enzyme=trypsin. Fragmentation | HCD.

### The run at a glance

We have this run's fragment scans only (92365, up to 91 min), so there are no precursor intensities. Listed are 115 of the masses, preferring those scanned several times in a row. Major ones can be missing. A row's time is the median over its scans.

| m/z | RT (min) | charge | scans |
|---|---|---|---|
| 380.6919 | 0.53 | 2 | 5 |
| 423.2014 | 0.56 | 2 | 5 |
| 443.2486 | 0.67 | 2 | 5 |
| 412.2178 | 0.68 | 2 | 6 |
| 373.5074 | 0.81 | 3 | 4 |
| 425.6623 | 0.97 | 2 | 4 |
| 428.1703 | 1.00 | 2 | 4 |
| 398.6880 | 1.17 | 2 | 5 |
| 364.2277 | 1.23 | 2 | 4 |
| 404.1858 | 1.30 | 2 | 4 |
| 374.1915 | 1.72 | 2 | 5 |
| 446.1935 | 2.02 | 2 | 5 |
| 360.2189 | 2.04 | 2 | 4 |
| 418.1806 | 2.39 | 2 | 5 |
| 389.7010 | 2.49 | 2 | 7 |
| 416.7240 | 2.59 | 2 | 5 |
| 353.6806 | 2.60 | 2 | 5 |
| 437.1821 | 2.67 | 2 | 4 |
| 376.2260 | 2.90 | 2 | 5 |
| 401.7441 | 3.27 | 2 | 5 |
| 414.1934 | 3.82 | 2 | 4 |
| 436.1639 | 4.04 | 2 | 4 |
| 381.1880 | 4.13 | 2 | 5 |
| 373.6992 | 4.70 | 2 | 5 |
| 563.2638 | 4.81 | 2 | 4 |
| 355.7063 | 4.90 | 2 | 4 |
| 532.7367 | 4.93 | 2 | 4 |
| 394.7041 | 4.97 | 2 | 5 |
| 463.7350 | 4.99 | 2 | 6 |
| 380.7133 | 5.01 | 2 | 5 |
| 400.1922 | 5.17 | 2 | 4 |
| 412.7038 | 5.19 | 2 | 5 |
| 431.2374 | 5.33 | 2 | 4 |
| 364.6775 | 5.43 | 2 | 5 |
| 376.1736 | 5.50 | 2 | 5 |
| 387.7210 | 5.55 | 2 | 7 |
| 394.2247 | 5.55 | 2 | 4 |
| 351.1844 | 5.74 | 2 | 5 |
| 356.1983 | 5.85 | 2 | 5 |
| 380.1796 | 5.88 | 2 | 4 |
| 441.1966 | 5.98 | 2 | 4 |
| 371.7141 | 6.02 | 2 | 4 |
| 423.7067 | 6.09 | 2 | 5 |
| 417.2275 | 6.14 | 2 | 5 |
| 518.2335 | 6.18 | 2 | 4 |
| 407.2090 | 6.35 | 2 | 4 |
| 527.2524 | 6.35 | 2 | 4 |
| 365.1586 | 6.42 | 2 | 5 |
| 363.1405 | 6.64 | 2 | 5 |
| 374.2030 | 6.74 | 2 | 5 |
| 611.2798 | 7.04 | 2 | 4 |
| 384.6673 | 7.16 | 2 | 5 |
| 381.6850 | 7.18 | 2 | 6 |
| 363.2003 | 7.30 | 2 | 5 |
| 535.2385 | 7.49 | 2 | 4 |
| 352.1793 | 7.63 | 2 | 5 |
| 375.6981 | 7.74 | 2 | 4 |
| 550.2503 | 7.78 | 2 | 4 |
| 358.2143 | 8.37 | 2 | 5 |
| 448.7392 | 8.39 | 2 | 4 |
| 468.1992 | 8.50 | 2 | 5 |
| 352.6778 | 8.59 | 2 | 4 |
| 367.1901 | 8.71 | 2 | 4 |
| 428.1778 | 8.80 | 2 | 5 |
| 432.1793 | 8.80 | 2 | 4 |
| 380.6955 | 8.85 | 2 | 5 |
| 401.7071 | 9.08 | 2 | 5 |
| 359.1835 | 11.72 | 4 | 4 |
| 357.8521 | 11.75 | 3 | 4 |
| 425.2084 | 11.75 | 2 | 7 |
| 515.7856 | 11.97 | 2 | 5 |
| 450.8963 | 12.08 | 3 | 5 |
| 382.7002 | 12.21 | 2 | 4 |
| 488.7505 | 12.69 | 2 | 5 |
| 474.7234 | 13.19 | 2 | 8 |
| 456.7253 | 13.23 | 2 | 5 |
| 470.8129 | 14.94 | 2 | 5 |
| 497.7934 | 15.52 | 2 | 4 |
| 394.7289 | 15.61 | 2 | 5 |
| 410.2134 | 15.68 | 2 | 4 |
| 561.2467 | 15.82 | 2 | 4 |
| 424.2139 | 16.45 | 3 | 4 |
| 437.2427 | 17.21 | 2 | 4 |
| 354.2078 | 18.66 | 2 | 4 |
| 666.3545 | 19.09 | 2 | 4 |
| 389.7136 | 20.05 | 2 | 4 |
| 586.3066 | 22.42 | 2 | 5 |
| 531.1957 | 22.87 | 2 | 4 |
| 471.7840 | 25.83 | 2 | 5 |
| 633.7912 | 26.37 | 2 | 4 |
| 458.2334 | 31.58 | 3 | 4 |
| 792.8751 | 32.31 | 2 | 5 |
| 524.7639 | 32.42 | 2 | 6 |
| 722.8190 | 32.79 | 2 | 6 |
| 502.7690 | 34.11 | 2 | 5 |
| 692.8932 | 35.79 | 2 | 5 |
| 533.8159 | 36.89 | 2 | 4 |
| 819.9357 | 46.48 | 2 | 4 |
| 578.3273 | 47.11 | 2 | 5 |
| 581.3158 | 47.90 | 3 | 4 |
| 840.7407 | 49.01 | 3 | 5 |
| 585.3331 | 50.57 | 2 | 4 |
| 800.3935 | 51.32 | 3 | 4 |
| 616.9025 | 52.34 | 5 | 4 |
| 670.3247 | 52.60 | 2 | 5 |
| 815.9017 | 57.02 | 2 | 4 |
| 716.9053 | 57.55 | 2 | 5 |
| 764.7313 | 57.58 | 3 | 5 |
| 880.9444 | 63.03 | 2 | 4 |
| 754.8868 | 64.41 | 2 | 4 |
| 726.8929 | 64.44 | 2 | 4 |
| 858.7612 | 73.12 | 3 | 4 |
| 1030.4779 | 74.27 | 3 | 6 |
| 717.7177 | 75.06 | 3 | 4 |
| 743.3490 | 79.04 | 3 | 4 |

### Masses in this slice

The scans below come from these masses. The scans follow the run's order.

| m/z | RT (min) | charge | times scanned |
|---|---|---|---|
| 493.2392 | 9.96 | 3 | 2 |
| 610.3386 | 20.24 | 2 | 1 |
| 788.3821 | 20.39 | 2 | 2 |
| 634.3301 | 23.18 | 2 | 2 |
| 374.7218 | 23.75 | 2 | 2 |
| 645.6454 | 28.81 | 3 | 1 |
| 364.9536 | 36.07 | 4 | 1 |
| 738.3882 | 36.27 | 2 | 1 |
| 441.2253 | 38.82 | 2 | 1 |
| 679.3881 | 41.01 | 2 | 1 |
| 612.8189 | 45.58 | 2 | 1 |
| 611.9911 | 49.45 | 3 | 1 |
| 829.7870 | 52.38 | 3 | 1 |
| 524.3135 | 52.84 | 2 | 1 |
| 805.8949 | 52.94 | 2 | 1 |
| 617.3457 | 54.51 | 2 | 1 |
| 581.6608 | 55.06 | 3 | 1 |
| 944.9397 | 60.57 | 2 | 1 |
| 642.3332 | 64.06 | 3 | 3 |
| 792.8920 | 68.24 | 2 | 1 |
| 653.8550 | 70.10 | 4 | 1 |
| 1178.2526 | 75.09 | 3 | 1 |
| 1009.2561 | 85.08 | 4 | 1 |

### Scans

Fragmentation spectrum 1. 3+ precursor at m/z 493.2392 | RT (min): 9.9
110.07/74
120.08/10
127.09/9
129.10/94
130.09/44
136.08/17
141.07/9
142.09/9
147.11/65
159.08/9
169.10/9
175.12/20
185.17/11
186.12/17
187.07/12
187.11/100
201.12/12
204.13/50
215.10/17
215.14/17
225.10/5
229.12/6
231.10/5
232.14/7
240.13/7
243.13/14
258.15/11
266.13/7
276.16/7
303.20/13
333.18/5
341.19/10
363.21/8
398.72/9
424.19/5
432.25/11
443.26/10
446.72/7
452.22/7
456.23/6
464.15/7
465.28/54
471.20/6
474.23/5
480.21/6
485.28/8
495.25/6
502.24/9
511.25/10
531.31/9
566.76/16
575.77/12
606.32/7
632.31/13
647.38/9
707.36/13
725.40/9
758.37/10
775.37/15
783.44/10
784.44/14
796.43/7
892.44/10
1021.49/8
Fragment matches:
147.11: y1 +K
204.13: y2 +G
341.19: y3 +H
606.32: y5 +HQ
707.36: y6 +T
892.44: y8 +GQ
446.72: y8++
1021.49: y9 +E
511.25: y9++
575.77: y10++ +E
632.31: y11++ +I
215.10: b2 +DV
129.10: y1-H2O
130.09: y1-NH3
186.12: y2-H2O
452.22: y4-NH3
502.24: y9-H2O++
566.76: y10-H2O++
187.11: a2
159.08: int. EG-CO
187.07: int. EG
215.14: int. IE-CO
243.13: int. IE
266.13: int. HQ
424.19: int. GQTH
110.07: immonium H
Best candidate: DVIEEGQTHQHGK [0.99]

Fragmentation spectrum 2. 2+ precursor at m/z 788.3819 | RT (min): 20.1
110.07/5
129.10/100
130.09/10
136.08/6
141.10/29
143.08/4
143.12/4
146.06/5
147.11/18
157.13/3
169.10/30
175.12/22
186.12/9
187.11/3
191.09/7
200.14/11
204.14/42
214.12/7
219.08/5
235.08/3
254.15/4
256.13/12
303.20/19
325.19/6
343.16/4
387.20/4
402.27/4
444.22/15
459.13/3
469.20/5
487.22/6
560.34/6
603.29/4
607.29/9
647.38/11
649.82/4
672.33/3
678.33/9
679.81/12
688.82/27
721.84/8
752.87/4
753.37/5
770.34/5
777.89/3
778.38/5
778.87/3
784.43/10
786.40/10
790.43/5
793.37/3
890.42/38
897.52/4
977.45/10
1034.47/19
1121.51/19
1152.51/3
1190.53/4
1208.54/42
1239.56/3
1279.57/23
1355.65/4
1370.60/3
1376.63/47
Fragment matches:
175.12: y1 +R
387.20: y3 +PD
444.22: y4 +G
607.29: y5 +Y
793.37: y6 +W
890.42: y7 +P
977.45: y8 +S
1034.47: y9 +G
1121.51: y10 +S
1208.54: y11 +S
1279.57: y12 +A
1376.63: y13 +P
688.82: y13++
752.87: y14++ +K
200.14: b2 +AK
1190.53: y11-H2O
679.81: y13-H2O++
141.10: int. PA-CO
169.10: int. PA
256.13: int. PAS
343.16: int. PASS
487.22: int. PASSGS
136.08: immonium Y
753.37: y14++ 13C
Best candidate: AKPASSGSPWYGPDR [0.99]

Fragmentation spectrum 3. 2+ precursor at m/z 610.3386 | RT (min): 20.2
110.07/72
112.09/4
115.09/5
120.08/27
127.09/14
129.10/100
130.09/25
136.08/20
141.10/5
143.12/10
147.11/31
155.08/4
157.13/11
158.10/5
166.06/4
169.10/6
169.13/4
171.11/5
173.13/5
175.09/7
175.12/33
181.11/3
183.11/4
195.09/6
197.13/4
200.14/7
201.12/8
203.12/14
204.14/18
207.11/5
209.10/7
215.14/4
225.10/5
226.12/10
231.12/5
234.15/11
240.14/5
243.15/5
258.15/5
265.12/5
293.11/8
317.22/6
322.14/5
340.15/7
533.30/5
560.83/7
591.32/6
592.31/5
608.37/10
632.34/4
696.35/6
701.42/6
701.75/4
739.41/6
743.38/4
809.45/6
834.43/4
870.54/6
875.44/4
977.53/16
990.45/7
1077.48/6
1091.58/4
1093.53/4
Fragment matches:
147.11: y1 +K
234.15: y2 +S
533.30: y5 +GEL
696.35: y6 +Y
809.45: y7 +L
977.53: y9 +PA
1091.58: y10 +N
243.15: b2 +KN
129.10: y1-H2O
130.09: y1-NH3
258.15: y5-H2O++
226.12: b2-NH3
136.08: immonium Y
Best candidate: KNPALYGELSK [0.99]

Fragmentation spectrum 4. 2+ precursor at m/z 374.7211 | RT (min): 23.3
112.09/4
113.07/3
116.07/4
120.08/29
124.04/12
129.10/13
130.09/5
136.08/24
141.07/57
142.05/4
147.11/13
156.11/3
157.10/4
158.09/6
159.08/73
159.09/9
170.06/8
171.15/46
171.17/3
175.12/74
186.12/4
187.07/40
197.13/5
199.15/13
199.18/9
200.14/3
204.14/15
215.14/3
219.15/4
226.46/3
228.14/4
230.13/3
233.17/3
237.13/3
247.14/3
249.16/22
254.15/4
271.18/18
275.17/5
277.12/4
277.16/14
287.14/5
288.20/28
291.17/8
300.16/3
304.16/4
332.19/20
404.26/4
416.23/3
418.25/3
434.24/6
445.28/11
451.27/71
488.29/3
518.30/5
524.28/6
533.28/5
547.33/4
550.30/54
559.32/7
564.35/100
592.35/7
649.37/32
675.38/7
Fragment matches:
147.11: y1 +K
204.14: y2 +G
275.17: y3 +A
332.19: y4 +G
445.28: y5 +I
592.35: y6 +F
649.37: y7 +G
157.10: b2 +VG
304.16: b3 +F
130.09: y1-NH3
186.12: y2-H2O
129.10: a2
120.08: immonium F
Best candidate: VGFIGAGK [0.99]

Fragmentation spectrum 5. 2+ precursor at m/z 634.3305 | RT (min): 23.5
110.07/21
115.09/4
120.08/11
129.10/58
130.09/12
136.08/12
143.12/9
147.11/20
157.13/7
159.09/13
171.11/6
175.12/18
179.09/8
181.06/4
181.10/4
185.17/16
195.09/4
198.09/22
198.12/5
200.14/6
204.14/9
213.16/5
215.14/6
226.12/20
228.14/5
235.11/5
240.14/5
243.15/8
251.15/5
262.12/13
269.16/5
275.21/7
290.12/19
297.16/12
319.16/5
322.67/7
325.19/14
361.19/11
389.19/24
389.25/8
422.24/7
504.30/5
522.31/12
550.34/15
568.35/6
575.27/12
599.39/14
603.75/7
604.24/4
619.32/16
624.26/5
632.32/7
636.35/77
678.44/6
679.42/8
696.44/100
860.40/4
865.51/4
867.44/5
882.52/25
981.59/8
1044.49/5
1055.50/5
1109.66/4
Fragment matches:
147.11: y1 +K
204.14: y2 +G
319.16: y3 +N[Deamidated]
1055.50: y9
213.16: b2 +VI
129.10: y1-H2O
130.09: y1-NH3
185.17: a2
110.07: immonium H
Best candidate: VIEEDHIIN[Deamidated]GK [0.50]

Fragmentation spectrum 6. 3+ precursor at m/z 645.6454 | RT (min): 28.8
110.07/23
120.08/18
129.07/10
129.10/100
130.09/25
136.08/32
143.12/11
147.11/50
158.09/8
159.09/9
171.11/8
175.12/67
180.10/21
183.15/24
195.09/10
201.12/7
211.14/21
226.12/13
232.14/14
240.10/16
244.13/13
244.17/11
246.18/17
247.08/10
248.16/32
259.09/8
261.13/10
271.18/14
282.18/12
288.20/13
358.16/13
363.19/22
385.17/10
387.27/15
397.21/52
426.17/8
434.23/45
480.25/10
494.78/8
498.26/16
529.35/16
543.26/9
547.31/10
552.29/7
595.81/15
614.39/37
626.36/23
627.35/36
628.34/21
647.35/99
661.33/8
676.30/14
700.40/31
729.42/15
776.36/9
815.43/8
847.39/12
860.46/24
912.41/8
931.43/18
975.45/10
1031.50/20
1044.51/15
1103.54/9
Fragment matches:
175.12: y1 +R
232.14: y2 +G
661.33: y6
776.36: y7 +D
847.39: y8 +A
975.45: y9 +Q
158.09: y1-NH3
543.26: y10-H2O++
240.10: b2-NH3
426.17: b4-NH3
136.08: immonium Y
Best candidate: QQADYIIQQADADKDGR [0.90]

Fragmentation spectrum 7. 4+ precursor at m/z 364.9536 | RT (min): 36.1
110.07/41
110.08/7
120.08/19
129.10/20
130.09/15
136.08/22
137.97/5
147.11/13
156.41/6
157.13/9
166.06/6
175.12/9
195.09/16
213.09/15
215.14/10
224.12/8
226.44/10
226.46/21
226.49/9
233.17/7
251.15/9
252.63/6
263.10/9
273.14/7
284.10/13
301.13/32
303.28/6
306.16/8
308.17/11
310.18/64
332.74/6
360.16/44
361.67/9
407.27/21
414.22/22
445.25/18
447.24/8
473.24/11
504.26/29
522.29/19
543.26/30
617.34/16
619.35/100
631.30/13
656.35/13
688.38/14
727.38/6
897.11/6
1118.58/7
Fragment matches:
147.11: y1 +K
310.18: y2 +Y
447.24: y3 +H
224.12: y3++
504.26: y4 +G
252.63: y4++
617.34: y5 +L
688.38: y6 +A
522.29: y9++ +LEI
414.22: b3 +LYH
656.35: b5 +LE
129.10: y1-H2O
130.09: y1-NH3
308.17: int. LGH
543.26: int. YHLE
110.07: immonium H
136.08: immonium Y
Best candidate: LYHLEIALGHYK [0.99]

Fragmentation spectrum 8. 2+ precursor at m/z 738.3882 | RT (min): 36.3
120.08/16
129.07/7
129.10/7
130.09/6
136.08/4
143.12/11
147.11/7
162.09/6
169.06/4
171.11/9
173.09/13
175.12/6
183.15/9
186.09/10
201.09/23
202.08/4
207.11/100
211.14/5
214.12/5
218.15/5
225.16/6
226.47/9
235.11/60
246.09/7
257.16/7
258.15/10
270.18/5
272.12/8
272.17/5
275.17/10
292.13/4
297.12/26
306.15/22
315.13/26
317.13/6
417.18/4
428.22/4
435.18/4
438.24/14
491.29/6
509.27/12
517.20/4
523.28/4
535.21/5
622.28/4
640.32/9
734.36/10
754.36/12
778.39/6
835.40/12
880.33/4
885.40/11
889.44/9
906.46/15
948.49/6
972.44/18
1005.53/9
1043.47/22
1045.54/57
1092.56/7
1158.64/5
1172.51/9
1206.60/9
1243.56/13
Fragment matches:
147.11: y1 +K
218.15: y2 +A
491.29: y5 +SSV
778.39: y8 +DTA
906.46: y9 +Q
1005.53: y10 +V
1092.56: y11 +S
1206.60: y12 +N
171.11: b2 +GL
270.18: b3 +V
129.10: y1-H2O
130.09: y1-NH3
143.12: a2
Best candidate: GLVNSVQDTASSVAK [0.90]
Further peaks fit a co-eluting peptide: EGQLPLTGQYNPR (2+), giving y1 175.12, y2 272.17, b3 315.13, b4 428.22, y6 734.36, y7 835.40, y8 948.49, y9 1045.54, y10 1158.64

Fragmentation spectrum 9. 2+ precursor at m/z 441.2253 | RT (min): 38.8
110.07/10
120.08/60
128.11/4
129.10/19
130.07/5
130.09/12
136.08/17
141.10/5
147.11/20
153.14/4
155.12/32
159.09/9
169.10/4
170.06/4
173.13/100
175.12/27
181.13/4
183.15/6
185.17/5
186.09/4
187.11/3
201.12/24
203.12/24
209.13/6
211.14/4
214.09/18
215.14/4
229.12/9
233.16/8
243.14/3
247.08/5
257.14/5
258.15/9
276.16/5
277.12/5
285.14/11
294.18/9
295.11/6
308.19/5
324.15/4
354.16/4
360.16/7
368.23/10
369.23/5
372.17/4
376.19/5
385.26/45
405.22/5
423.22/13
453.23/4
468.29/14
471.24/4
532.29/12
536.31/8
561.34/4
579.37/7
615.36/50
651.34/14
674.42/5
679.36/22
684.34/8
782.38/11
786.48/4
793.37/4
Fragment matches:
147.11: y1 +K
276.16: y2 +E
423.22: y3 +F
536.31: y4 +L
651.34: y5 +D
782.38: y6 +M
129.10: y1-H2O
130.09: y1-NH3
258.15: y2-H2O
405.22: y3-H2O
203.12: a2
360.16: int. MDL
376.19: int. DLF
120.08: immonium F
Best candidate: VMDLFEK [0.98]

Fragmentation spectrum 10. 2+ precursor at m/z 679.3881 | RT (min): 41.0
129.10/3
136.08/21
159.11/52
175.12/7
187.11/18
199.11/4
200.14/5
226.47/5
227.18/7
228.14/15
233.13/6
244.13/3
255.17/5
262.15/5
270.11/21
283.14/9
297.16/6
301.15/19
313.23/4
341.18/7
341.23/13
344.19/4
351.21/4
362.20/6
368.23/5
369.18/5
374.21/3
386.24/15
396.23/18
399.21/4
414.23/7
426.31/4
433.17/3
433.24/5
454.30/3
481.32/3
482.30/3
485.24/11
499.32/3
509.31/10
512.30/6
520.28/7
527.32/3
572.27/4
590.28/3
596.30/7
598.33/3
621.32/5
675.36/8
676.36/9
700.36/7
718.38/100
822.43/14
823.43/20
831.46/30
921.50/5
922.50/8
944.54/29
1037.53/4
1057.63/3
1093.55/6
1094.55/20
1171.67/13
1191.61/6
Fragment matches:
362.20: y3 +QSK
433.24: y4 +A
520.28: y5 +S
621.32: y6 +T
718.38: y7 +P
831.46: y8 +L
944.54: y9 +L
1057.63: y10 +I
1171.67: y12 +GG
187.11: b2 +SV
244.13: b3 +G
301.15: b4 +G
414.23: b5 +I
527.32: b6 +L
129.10: y1-H2O
344.19: y3-H2O
700.36: y7-H2O
283.14: b4-H2O
396.23: b5-H2O
509.31: b6-H2O
159.11: a2
386.24: a5
499.32: a6
199.11: int. PT
227.18: int. IL
228.14: int. GGI
485.24: int. PTSAQ
572.27: int. PTSAQS
Best candidate: SVGGILLPTSAQSK [0.99]

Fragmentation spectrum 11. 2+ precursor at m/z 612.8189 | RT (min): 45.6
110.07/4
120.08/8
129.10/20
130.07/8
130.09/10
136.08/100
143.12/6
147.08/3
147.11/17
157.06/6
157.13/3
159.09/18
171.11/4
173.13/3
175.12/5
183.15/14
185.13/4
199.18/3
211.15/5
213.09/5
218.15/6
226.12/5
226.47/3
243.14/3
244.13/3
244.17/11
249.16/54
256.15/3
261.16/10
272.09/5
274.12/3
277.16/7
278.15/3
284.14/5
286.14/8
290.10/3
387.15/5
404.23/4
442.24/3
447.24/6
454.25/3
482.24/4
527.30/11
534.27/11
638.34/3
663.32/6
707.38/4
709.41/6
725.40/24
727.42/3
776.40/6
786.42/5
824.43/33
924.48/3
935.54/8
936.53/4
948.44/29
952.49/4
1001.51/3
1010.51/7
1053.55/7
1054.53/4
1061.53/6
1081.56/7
Fragment matches:
147.11: y1 +K
244.17: y2 +P
527.30: y4 +PW
725.40: y6 +PT
935.54: y8 +PI
290.10: b3 +SSD
387.15: b4 +P
129.10: y1-H2O
130.09: y1-NH3
707.38: y6-H2O
157.06: b2-H2O
272.09: b3-H2O
147.08: a2
482.24: int. PTPW
159.09: immonium W
Best candidate: SSDPIPTPWPK [0.99]
Further peaks fit a co-eluting peptide: YLGDLESWNK (2+), giving y2 261.16, b2 277.16, y3 447.24, y4 534.27, y5 663.32, y6 776.40, y8 948.44, y9 1061.53

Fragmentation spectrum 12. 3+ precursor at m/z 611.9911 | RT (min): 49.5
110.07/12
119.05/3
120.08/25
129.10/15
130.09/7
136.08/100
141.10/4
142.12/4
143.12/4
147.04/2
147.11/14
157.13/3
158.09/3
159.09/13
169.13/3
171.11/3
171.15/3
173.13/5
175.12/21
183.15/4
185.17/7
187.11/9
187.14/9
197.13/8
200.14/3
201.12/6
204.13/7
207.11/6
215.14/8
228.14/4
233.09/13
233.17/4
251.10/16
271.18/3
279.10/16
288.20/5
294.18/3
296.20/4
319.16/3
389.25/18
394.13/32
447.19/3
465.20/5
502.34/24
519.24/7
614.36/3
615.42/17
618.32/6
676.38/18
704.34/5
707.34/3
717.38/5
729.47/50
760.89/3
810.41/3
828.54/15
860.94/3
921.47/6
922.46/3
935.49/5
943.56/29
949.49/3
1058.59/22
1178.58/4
Fragment matches:
147.11: y1 +K
204.13: y2 +G
319.16: y3 +D
519.24: y5 +AE
618.32: y6 +V
717.38: y7 +V
1178.58: y12
704.34: y14++ +TQ
760.89: y15++ +I
810.41: y16++ +V
860.94: y17++ +T
215.14: b2 +IT
921.47: b9
129.10: y1-H2O
130.09: y1-NH3
187.11: y2-NH3
197.13: b2-H2O
296.20: b3-H2O
187.14: a2
Best candidate: ITVITQGADPVVVAEDGK with a sodium ion in place of a proton (+21.982 Da); the site is not settled [0.90]

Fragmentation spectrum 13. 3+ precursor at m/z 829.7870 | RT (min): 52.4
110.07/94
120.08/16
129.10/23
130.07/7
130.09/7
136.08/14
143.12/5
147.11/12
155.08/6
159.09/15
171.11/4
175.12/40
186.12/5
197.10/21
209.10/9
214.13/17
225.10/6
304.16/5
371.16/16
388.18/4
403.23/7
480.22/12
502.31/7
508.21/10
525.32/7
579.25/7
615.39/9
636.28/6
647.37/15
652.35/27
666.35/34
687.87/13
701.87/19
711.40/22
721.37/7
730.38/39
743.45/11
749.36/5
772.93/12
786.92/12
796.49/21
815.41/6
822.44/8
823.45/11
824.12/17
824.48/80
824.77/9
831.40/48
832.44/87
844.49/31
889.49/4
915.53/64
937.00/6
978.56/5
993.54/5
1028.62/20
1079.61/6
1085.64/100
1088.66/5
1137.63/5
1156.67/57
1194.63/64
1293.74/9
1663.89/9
Fragment matches:
175.12: y1 +R
304.16: y2 +E
403.23: y3 +V
502.31: y4 +V
615.39: y5 +L
743.45: y6 +Q
844.49: y7 +T
915.53: y8 +A
1028.62: y9 +I
1085.64: y10 +G
1156.67: y11 +A
1293.74: y12 +H
647.37: y12++
1663.89: y16
832.44: y16++
1137.63: y21++
214.13: b2 +GR
525.32: b5 +PTL
711.40: b6 +W
824.48: b7 +L
978.56: b9 +PG
1079.61: b10 +T
1194.63: b11 +D
666.35: b12++ +H
701.87: b13++ +A
730.38: b14++ +G
786.92: b15++ +I
822.44: b16++ +A
937.00: b18++ +TQ
993.54: b19++ +L
823.45: y16-H2O++
197.10: b2-NH3
721.37: b14-H2O++
796.49: a7
824.12: p-NH3+++
143.12: int. GI-CO
155.08: int. PG
171.11: int. GI
209.10: int. HA
371.16: int. PGTD
508.21: int. PGTDH
579.25: int. PGTDHA
110.07: immonium H
159.09: immonium W
Best candidate: GRPTLWLPGTDHAGIATQLVVER [0.99]

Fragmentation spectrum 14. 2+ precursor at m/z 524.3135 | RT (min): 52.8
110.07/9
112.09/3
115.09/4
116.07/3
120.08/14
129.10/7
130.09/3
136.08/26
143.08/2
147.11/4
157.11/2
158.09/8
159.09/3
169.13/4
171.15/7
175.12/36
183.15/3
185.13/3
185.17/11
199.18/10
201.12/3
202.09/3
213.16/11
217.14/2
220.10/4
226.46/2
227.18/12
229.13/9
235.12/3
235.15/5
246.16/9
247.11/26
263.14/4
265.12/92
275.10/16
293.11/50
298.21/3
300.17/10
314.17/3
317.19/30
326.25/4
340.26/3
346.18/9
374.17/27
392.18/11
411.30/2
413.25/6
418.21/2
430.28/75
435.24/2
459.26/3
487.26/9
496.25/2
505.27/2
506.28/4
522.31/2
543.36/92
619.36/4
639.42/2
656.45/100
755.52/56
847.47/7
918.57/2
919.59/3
Fragment matches:
175.12: y1 +R
246.16: y2 +A
317.19: y3 +A
430.28: y4 +L
543.36: y5 +L
656.45: y6 +L
755.52: y7 +V
918.57: y8 +Y
293.11: b2 +EY
392.18: b3 +V
505.27: b4 +L
157.11: y1-H2O
158.09: y1-NH3
229.13: y2-NH3
300.17: y3-NH3
413.25: y4-NH3
639.42: y6-NH3
275.10: b2-H2O
374.17: b3-H2O
487.26: b4-H2O
265.12: a2
115.09: int. AA-CO
143.08: int. AA
185.13: int. LA
185.17: int. VL-CO
199.18: int. LL-CO
213.16: int. VL
227.18: int. LL
235.15: int. YV-CO
263.14: int. YV
298.21: int. LLA
326.25: int. VLL
340.26: int. LLL
411.30: int. LLLA
112.09: immonium R-NH3
136.08: immonium Y
Best candidate: EYVLLLAAR [0.99]
Further peaks fit a co-eluting peptide: VVDLLAPYR (2+), giving b3 314.17, y4 506.28, y5 619.36, y7 847.47

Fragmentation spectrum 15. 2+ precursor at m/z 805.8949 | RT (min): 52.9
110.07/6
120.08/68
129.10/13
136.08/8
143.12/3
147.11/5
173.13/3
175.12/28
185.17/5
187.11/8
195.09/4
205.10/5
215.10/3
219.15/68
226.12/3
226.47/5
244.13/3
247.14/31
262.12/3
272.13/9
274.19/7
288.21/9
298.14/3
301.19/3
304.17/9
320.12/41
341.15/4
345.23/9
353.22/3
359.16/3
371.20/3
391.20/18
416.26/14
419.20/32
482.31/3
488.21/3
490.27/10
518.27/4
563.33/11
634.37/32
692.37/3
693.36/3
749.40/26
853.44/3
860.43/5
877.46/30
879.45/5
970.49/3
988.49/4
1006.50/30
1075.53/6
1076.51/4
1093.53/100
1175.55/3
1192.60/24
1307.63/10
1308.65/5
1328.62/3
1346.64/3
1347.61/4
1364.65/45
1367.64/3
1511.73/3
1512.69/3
Fragment matches:
175.12: y1 +R
274.19: y2 +V
345.23: y3 +A
416.26: y4 +A
563.33: y5 +F
634.37: y6 +A
749.40: y7 +D
877.46: y8 +Q
1006.50: y9 +E
1093.53: y10 +S
1192.60: y11 +V
1307.63: y12 +D
1364.65: y13 +G
1511.73: y14 +F
247.14: b2 +VF
304.17: b3 +G
419.20: b4 +D
518.27: b5 +V
860.43: y8-NH3
988.49: y9-H2O
1075.53: y10-H2O
1076.51: y10-NH3
1346.64: y13-H2O
219.15: a2
391.20: a4
490.27: a5
187.11: int. VS
205.10: int. FG
215.10: int. DV
272.13: int. GDV
320.12: int. FGD
359.16: int. GDVS
120.08: immonium F
Best candidate: VFGDVSEQDAFAAVR [0.99]

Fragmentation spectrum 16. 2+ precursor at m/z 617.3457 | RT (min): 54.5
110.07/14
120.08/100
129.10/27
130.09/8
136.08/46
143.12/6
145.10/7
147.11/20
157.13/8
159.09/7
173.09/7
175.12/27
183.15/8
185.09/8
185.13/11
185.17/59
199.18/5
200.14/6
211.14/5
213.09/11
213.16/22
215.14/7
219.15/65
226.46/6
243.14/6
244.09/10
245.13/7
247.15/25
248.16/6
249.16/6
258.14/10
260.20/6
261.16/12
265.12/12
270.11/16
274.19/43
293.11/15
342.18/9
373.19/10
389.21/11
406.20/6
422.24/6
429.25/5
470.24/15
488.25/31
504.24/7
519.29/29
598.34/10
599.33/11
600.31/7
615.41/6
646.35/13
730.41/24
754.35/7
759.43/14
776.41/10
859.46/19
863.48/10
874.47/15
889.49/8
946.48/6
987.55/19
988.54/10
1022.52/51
Fragment matches:
147.11: y1 +K
261.16: y2 +N
646.35: y6
759.43: y7 +I
874.47: y8 +D
987.55: y9 +L
247.15: b2 +FV
129.10: y1-H2O
130.09: y1-NH3
219.15: a2
120.08: immonium F
Best candidate: FVLDIGNTLNK [0.99]

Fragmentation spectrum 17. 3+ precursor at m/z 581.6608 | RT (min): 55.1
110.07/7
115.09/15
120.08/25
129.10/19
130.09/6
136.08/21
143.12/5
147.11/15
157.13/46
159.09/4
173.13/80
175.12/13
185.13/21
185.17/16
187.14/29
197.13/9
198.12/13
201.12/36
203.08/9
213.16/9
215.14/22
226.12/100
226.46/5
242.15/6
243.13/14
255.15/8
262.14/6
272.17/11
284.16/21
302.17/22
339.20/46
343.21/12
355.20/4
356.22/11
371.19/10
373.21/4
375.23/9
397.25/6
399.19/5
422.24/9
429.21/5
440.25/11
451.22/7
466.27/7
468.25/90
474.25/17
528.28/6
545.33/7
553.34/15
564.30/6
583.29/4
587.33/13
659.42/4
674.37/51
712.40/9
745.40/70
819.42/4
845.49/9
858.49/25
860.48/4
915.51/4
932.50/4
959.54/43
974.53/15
Fragment matches:
147.11: y1 +K
262.14: y2 +D
375.23: y3 +L
819.42: y7
932.50: y8 +L
213.16: b2 +LV
712.40: b7
129.10: y1-H2O
130.09: y1-NH3
185.17: a2
136.08: immonium Y
Best candidate: LVAPPAYVLNTQTLDK [0.90]
Further peaks fit a co-eluting peptide: SITLASLMAPR (2+), giving y1 175.12, b2 201.12, y2 272.17, b3 302.17, y3 343.21, y5 587.33, y6 674.37, y7 745.40, y8 858.49, y9 959.54

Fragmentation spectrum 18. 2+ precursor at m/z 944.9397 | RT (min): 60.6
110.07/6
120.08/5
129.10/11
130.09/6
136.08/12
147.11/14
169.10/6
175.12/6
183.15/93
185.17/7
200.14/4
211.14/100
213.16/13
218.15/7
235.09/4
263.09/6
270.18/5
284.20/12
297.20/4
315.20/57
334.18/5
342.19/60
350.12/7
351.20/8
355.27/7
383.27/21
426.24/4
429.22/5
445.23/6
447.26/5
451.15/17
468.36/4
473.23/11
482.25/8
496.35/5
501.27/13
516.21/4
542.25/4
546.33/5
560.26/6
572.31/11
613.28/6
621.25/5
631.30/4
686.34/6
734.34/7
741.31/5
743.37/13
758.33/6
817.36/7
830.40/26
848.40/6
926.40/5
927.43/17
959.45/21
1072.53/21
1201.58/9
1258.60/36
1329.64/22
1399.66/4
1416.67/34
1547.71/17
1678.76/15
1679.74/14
Fragment matches:
147.11: y1 +K
218.15: y2 +A
315.20: y3 +P
501.27: y5 +GE
572.31: y6 +A
686.34: y7 +N
743.37: y8 +G
830.40: y9 +S
959.45: y10 +E
1072.53: y11 +L
1201.58: y12 +E
1258.60: y13 +G
1329.64: y14 +A
1416.67: y15 +S
1547.71: y16 +M
1678.76: y17 +M
211.14: b2 +PI
342.19: b3 +M
473.23: b4 +M
560.26: b5 +S
631.30: b6 +A
817.36: b8 +GE
129.10: y1-H2O
130.09: y1-NH3
200.14: y2-H2O
426.24: y4-H2O
542.25: b5-H2O
613.28: b6-H2O
183.15: a2
445.23: a4
169.10: int. PA
235.09: int. MM-CO
263.09: int. MM
350.12: int. MMS
Best candidate: PIMMSAGELESGNAGEPAK [0.99]

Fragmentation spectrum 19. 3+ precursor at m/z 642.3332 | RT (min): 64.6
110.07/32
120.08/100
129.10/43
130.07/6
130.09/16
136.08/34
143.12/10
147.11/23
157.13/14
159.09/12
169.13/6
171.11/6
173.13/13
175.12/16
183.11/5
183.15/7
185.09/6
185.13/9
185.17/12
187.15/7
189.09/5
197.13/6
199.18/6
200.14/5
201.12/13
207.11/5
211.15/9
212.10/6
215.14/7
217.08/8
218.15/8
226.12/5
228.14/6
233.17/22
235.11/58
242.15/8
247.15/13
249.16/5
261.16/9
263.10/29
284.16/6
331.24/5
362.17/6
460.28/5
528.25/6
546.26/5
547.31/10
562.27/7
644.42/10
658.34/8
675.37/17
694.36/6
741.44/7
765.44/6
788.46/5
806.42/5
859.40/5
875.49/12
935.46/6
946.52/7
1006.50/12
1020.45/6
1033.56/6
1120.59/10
Fragment matches:
147.11: y1 +K
218.15: y2 +A
331.24: y3 +I
460.28: y4 +E
547.31: y5 +S
675.37: y6 +Q
788.46: y7 +I
875.49: y8 +S
946.52: y9 +A
1033.56: y10 +S
1120.59: y11 +S
263.10: b2 +DF
362.17: b3 +V
129.10: y1-H2O
130.09: y1-NH3
200.14: y2-H2O
201.12: y2-NH3
658.34: y6-NH3
546.26: b5-H2O
235.11: a2
157.13: int. IA-CO
185.13: int. IA
187.15: int. TL-CO
197.13: int. TL-H2O
215.14: int. TL
242.15: int. LQ
247.15: int. FV
120.08: immonium F
Best candidate: DFVTTLQSSASIQSEIAK [0.99]

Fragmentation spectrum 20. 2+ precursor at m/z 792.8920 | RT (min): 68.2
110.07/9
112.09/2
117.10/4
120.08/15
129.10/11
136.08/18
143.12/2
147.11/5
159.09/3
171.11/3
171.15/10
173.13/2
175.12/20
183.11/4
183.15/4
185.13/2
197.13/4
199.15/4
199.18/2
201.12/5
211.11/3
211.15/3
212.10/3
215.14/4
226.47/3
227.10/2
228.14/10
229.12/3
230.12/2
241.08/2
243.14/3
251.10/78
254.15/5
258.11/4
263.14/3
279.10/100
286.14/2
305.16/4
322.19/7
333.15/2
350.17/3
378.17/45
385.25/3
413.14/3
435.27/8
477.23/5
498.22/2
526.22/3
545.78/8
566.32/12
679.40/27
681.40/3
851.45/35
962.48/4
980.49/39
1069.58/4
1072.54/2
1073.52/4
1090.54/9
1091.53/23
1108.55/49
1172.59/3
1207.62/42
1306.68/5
Fragment matches:
175.12: y1 +R
322.19: y2 +F
435.27: y3 +L
566.32: y4 +M
679.40: y5 +I
851.45: y7 +GD
980.49: y8 +E
1108.55: y9 +Q
1207.62: y10 +V
1306.68: y11 +V
279.10: b2 +DY
378.17: b3 +V
477.23: b4 +V
305.16: y2-NH3
962.48: y8-H2O
1090.54: y9-H2O
1091.53: y9-NH3
545.78: y9-H2O++
251.10: a2
350.17: a3
171.15: int. VV-CO
199.15: int. VV
201.12: int. DI-CO
228.14: int. VQ
229.12: int. DI
230.12: int. QE-CO
258.11: int. QE
263.14: int. YV
286.14: int. GDI
112.09: immonium R-NH3
120.08: immonium F
136.08: immonium Y
Best candidate: DYVVQEGDIMLFR [0.99]

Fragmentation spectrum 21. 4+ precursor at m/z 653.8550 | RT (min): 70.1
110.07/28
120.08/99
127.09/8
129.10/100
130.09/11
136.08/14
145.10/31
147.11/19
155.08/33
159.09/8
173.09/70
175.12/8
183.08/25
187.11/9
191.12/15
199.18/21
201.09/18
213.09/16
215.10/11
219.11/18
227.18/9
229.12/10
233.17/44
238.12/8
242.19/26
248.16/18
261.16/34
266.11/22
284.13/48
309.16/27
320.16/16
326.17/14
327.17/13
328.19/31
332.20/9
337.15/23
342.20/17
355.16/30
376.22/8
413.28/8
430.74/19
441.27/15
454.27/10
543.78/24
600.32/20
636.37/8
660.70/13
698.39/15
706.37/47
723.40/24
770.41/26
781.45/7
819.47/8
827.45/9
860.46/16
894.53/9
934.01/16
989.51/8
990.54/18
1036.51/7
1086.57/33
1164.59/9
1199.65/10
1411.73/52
Fragment matches:
147.11: y1 +K
248.16: y2 +T
376.22: y3 +Q
636.37: y5 +FL
723.40: y6 +S
860.46: y7 +H
430.74: y7++
989.51: y8 +E
1086.57: y9 +P
543.78: y9++
1199.65: y10 +L
600.32: y10++
1411.73: y12 +PD
706.37: y12++
770.41: y13++ +K
934.01: y16++ +DVL
990.54: y17++ +L
660.70: y17+++
698.39: y18+++ +L
201.09: b2 +EA
129.10: y1-H2O
130.09: y1-NH3
183.08: b2-H2O
284.13: b3-H2O
355.16: b4-H2O
173.09: a2
187.11: int. DV-CO
191.12: int. AF-CO
199.18: int. LL-CO
213.09: int. PD
215.10: int. DV
219.11: int. AF
227.18: int. LL
229.12: int. LD
233.17: int. FL-CO
242.19: int. LK
261.16: int. FL
320.16: int. TAF
326.17: int. PDL
328.19: int. LDV
332.20: int. AFL
342.20: int. LLD
441.27: int. LLDV
454.27: int. LKPD
110.07: immonium H
120.08: immonium F
Best candidate: EATAFLLDVLKPDLPEHSFLQTK [0.99]

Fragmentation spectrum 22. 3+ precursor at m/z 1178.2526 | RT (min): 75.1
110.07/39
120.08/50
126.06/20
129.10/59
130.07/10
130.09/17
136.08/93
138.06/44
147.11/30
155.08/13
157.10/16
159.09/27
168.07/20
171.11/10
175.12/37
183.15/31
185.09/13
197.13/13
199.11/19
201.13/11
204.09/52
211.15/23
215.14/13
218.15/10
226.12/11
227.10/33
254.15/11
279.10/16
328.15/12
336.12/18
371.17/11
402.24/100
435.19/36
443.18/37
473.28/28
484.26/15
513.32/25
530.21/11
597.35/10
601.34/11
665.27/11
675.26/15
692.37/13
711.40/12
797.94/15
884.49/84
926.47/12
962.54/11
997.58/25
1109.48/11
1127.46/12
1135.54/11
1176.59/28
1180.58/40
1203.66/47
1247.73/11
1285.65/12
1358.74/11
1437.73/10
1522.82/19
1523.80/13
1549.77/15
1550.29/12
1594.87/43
Fragment matches:
147.11: y1 +K
402.24: y4 +PGT
473.28: y5 +A
884.49: y9
997.58: y10 +L
1247.73: y12 +HL
1594.87: y15 +PYS
797.94: y15++
1203.66: y22++
1549.77: y28++
157.10: b2 +VG
435.19: b4 +YD
1127.46: b10
130.09: y1-NH3
129.10: a2
155.08: int. PG
183.15: int. LP-CO
185.09: int. PS
199.11: int. PE-CO
201.13: int. LS
211.15: int. LP
226.12: int. QP
227.10: int. PE
279.10: int. YD
328.15: int. PET
336.12: int. GYD
371.17: int. PSW
443.18: int. DPET
484.26: int. PSWL
530.21: int. PETDS
110.07: immonium H
136.08: immonium Y
159.09: immonium W
Best candidate: VGYDPETDSYPSWLLSQPYSHLLPSVQAPGTK [0.90]

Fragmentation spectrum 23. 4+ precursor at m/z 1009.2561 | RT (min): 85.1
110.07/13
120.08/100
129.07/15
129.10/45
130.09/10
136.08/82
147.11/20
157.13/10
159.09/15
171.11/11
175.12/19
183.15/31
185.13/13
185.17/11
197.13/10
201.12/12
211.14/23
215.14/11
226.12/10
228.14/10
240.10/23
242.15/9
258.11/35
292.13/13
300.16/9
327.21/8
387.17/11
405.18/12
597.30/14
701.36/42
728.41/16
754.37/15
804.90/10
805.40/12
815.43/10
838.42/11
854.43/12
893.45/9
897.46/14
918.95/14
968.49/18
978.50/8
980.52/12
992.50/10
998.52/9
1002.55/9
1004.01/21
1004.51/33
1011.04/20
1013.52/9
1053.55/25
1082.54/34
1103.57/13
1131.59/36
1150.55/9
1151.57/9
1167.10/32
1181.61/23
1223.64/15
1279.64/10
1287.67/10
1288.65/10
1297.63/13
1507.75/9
Fragment matches:
147.11: y1 +K
701.36: y6
838.42: y7 +H
1082.54: y9 +PF
1181.61: y10 +V
1507.75: y14
754.37: y14++
804.90: y15++ +T
854.43: y16++ +V
918.95: y17++ +E
968.49: y18++ +V
1004.01: y19++ +A
1053.55: y20++ +V
1131.59: y22++ +GV
1167.10: y23++ +A
1223.64: y24++ +L
1287.67: y25++ +Q
258.11: b2 +EQ
405.18: b3 +F
728.41: b6 +PIL
815.43: b7 +S
978.50: b8 +Y
1150.55: b10 +GD
1297.63: b11 +F
129.10: y1-H2O
130.09: y1-NH3
240.10: b2-H2O
387.17: b3-H2O
597.30: b5-H2O
129.07: int. AG
157.13: int. LA-CO
171.11: int. VA
183.15: int. PI-CO
185.13: int. LA
197.13: int. VP
201.12: int. LS
211.14: int. PI
228.14: int. AGV
242.15: int. QL
292.13: int. YQ
300.16: int. AVE
327.21: int. AGVV
110.07: immonium H
120.08: immonium F
136.08: immonium Y
805.40: y15++ 13C
1004.51: y19++ 13C
Best candidate: EQFPILSYGDFYQLAGVVAVEVTGGPDVPFHPGREDK [0.99]

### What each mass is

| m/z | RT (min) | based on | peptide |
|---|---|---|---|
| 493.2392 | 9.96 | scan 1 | DVIEEGQTHQHGK |
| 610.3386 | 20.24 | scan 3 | KNPALYGELSK |
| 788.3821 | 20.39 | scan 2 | AKPASSGSPWYGPDR |
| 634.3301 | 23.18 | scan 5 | VIEEDHIIN[Deamidated]GK (uncertain) |
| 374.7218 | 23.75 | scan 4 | VGFIGAGK |
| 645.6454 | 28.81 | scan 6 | QQADYIIQQADADKDGR |
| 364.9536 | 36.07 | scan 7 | LYHLEIALGHYK |
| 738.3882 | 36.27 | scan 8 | GLVNSVQDTASSVAK |
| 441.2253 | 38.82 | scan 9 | VMDLFEK |
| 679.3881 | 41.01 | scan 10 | SVGGILLPTSAQSK |
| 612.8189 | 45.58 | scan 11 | SSDPIPTPWPK |
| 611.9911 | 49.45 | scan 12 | ITVITQGADPVVVAEDGK and a sodium ion in place of a proton (+21.982 Da), position not fixed by the fragments |
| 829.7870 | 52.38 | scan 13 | GRPTLWLPGTDHAGIATQLVVER |
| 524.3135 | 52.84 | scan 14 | EYVLLLAAR |
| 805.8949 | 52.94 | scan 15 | VFGDVSEQDAFAAVR |
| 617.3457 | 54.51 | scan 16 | FVLDIGNTLNK |
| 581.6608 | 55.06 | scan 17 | LVAPPAYVLNTQTLDK |
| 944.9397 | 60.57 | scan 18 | PIMMSAGELESGNAGEPAK |
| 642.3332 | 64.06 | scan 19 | DFVTTLQSSASIQSEIAK |
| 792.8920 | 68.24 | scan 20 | DYVVQEGDIMLFR |
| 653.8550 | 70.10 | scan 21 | EATAFLLDVLKPDLPEHSFLQTK |
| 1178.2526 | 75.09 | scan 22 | VGYDPETDSYPSWLLSQPYSHLLPSVQAPGTK |
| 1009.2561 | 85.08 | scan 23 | EQFPILSYGDFYQLAGVVAVEVTGGPDVPFHPGREDK |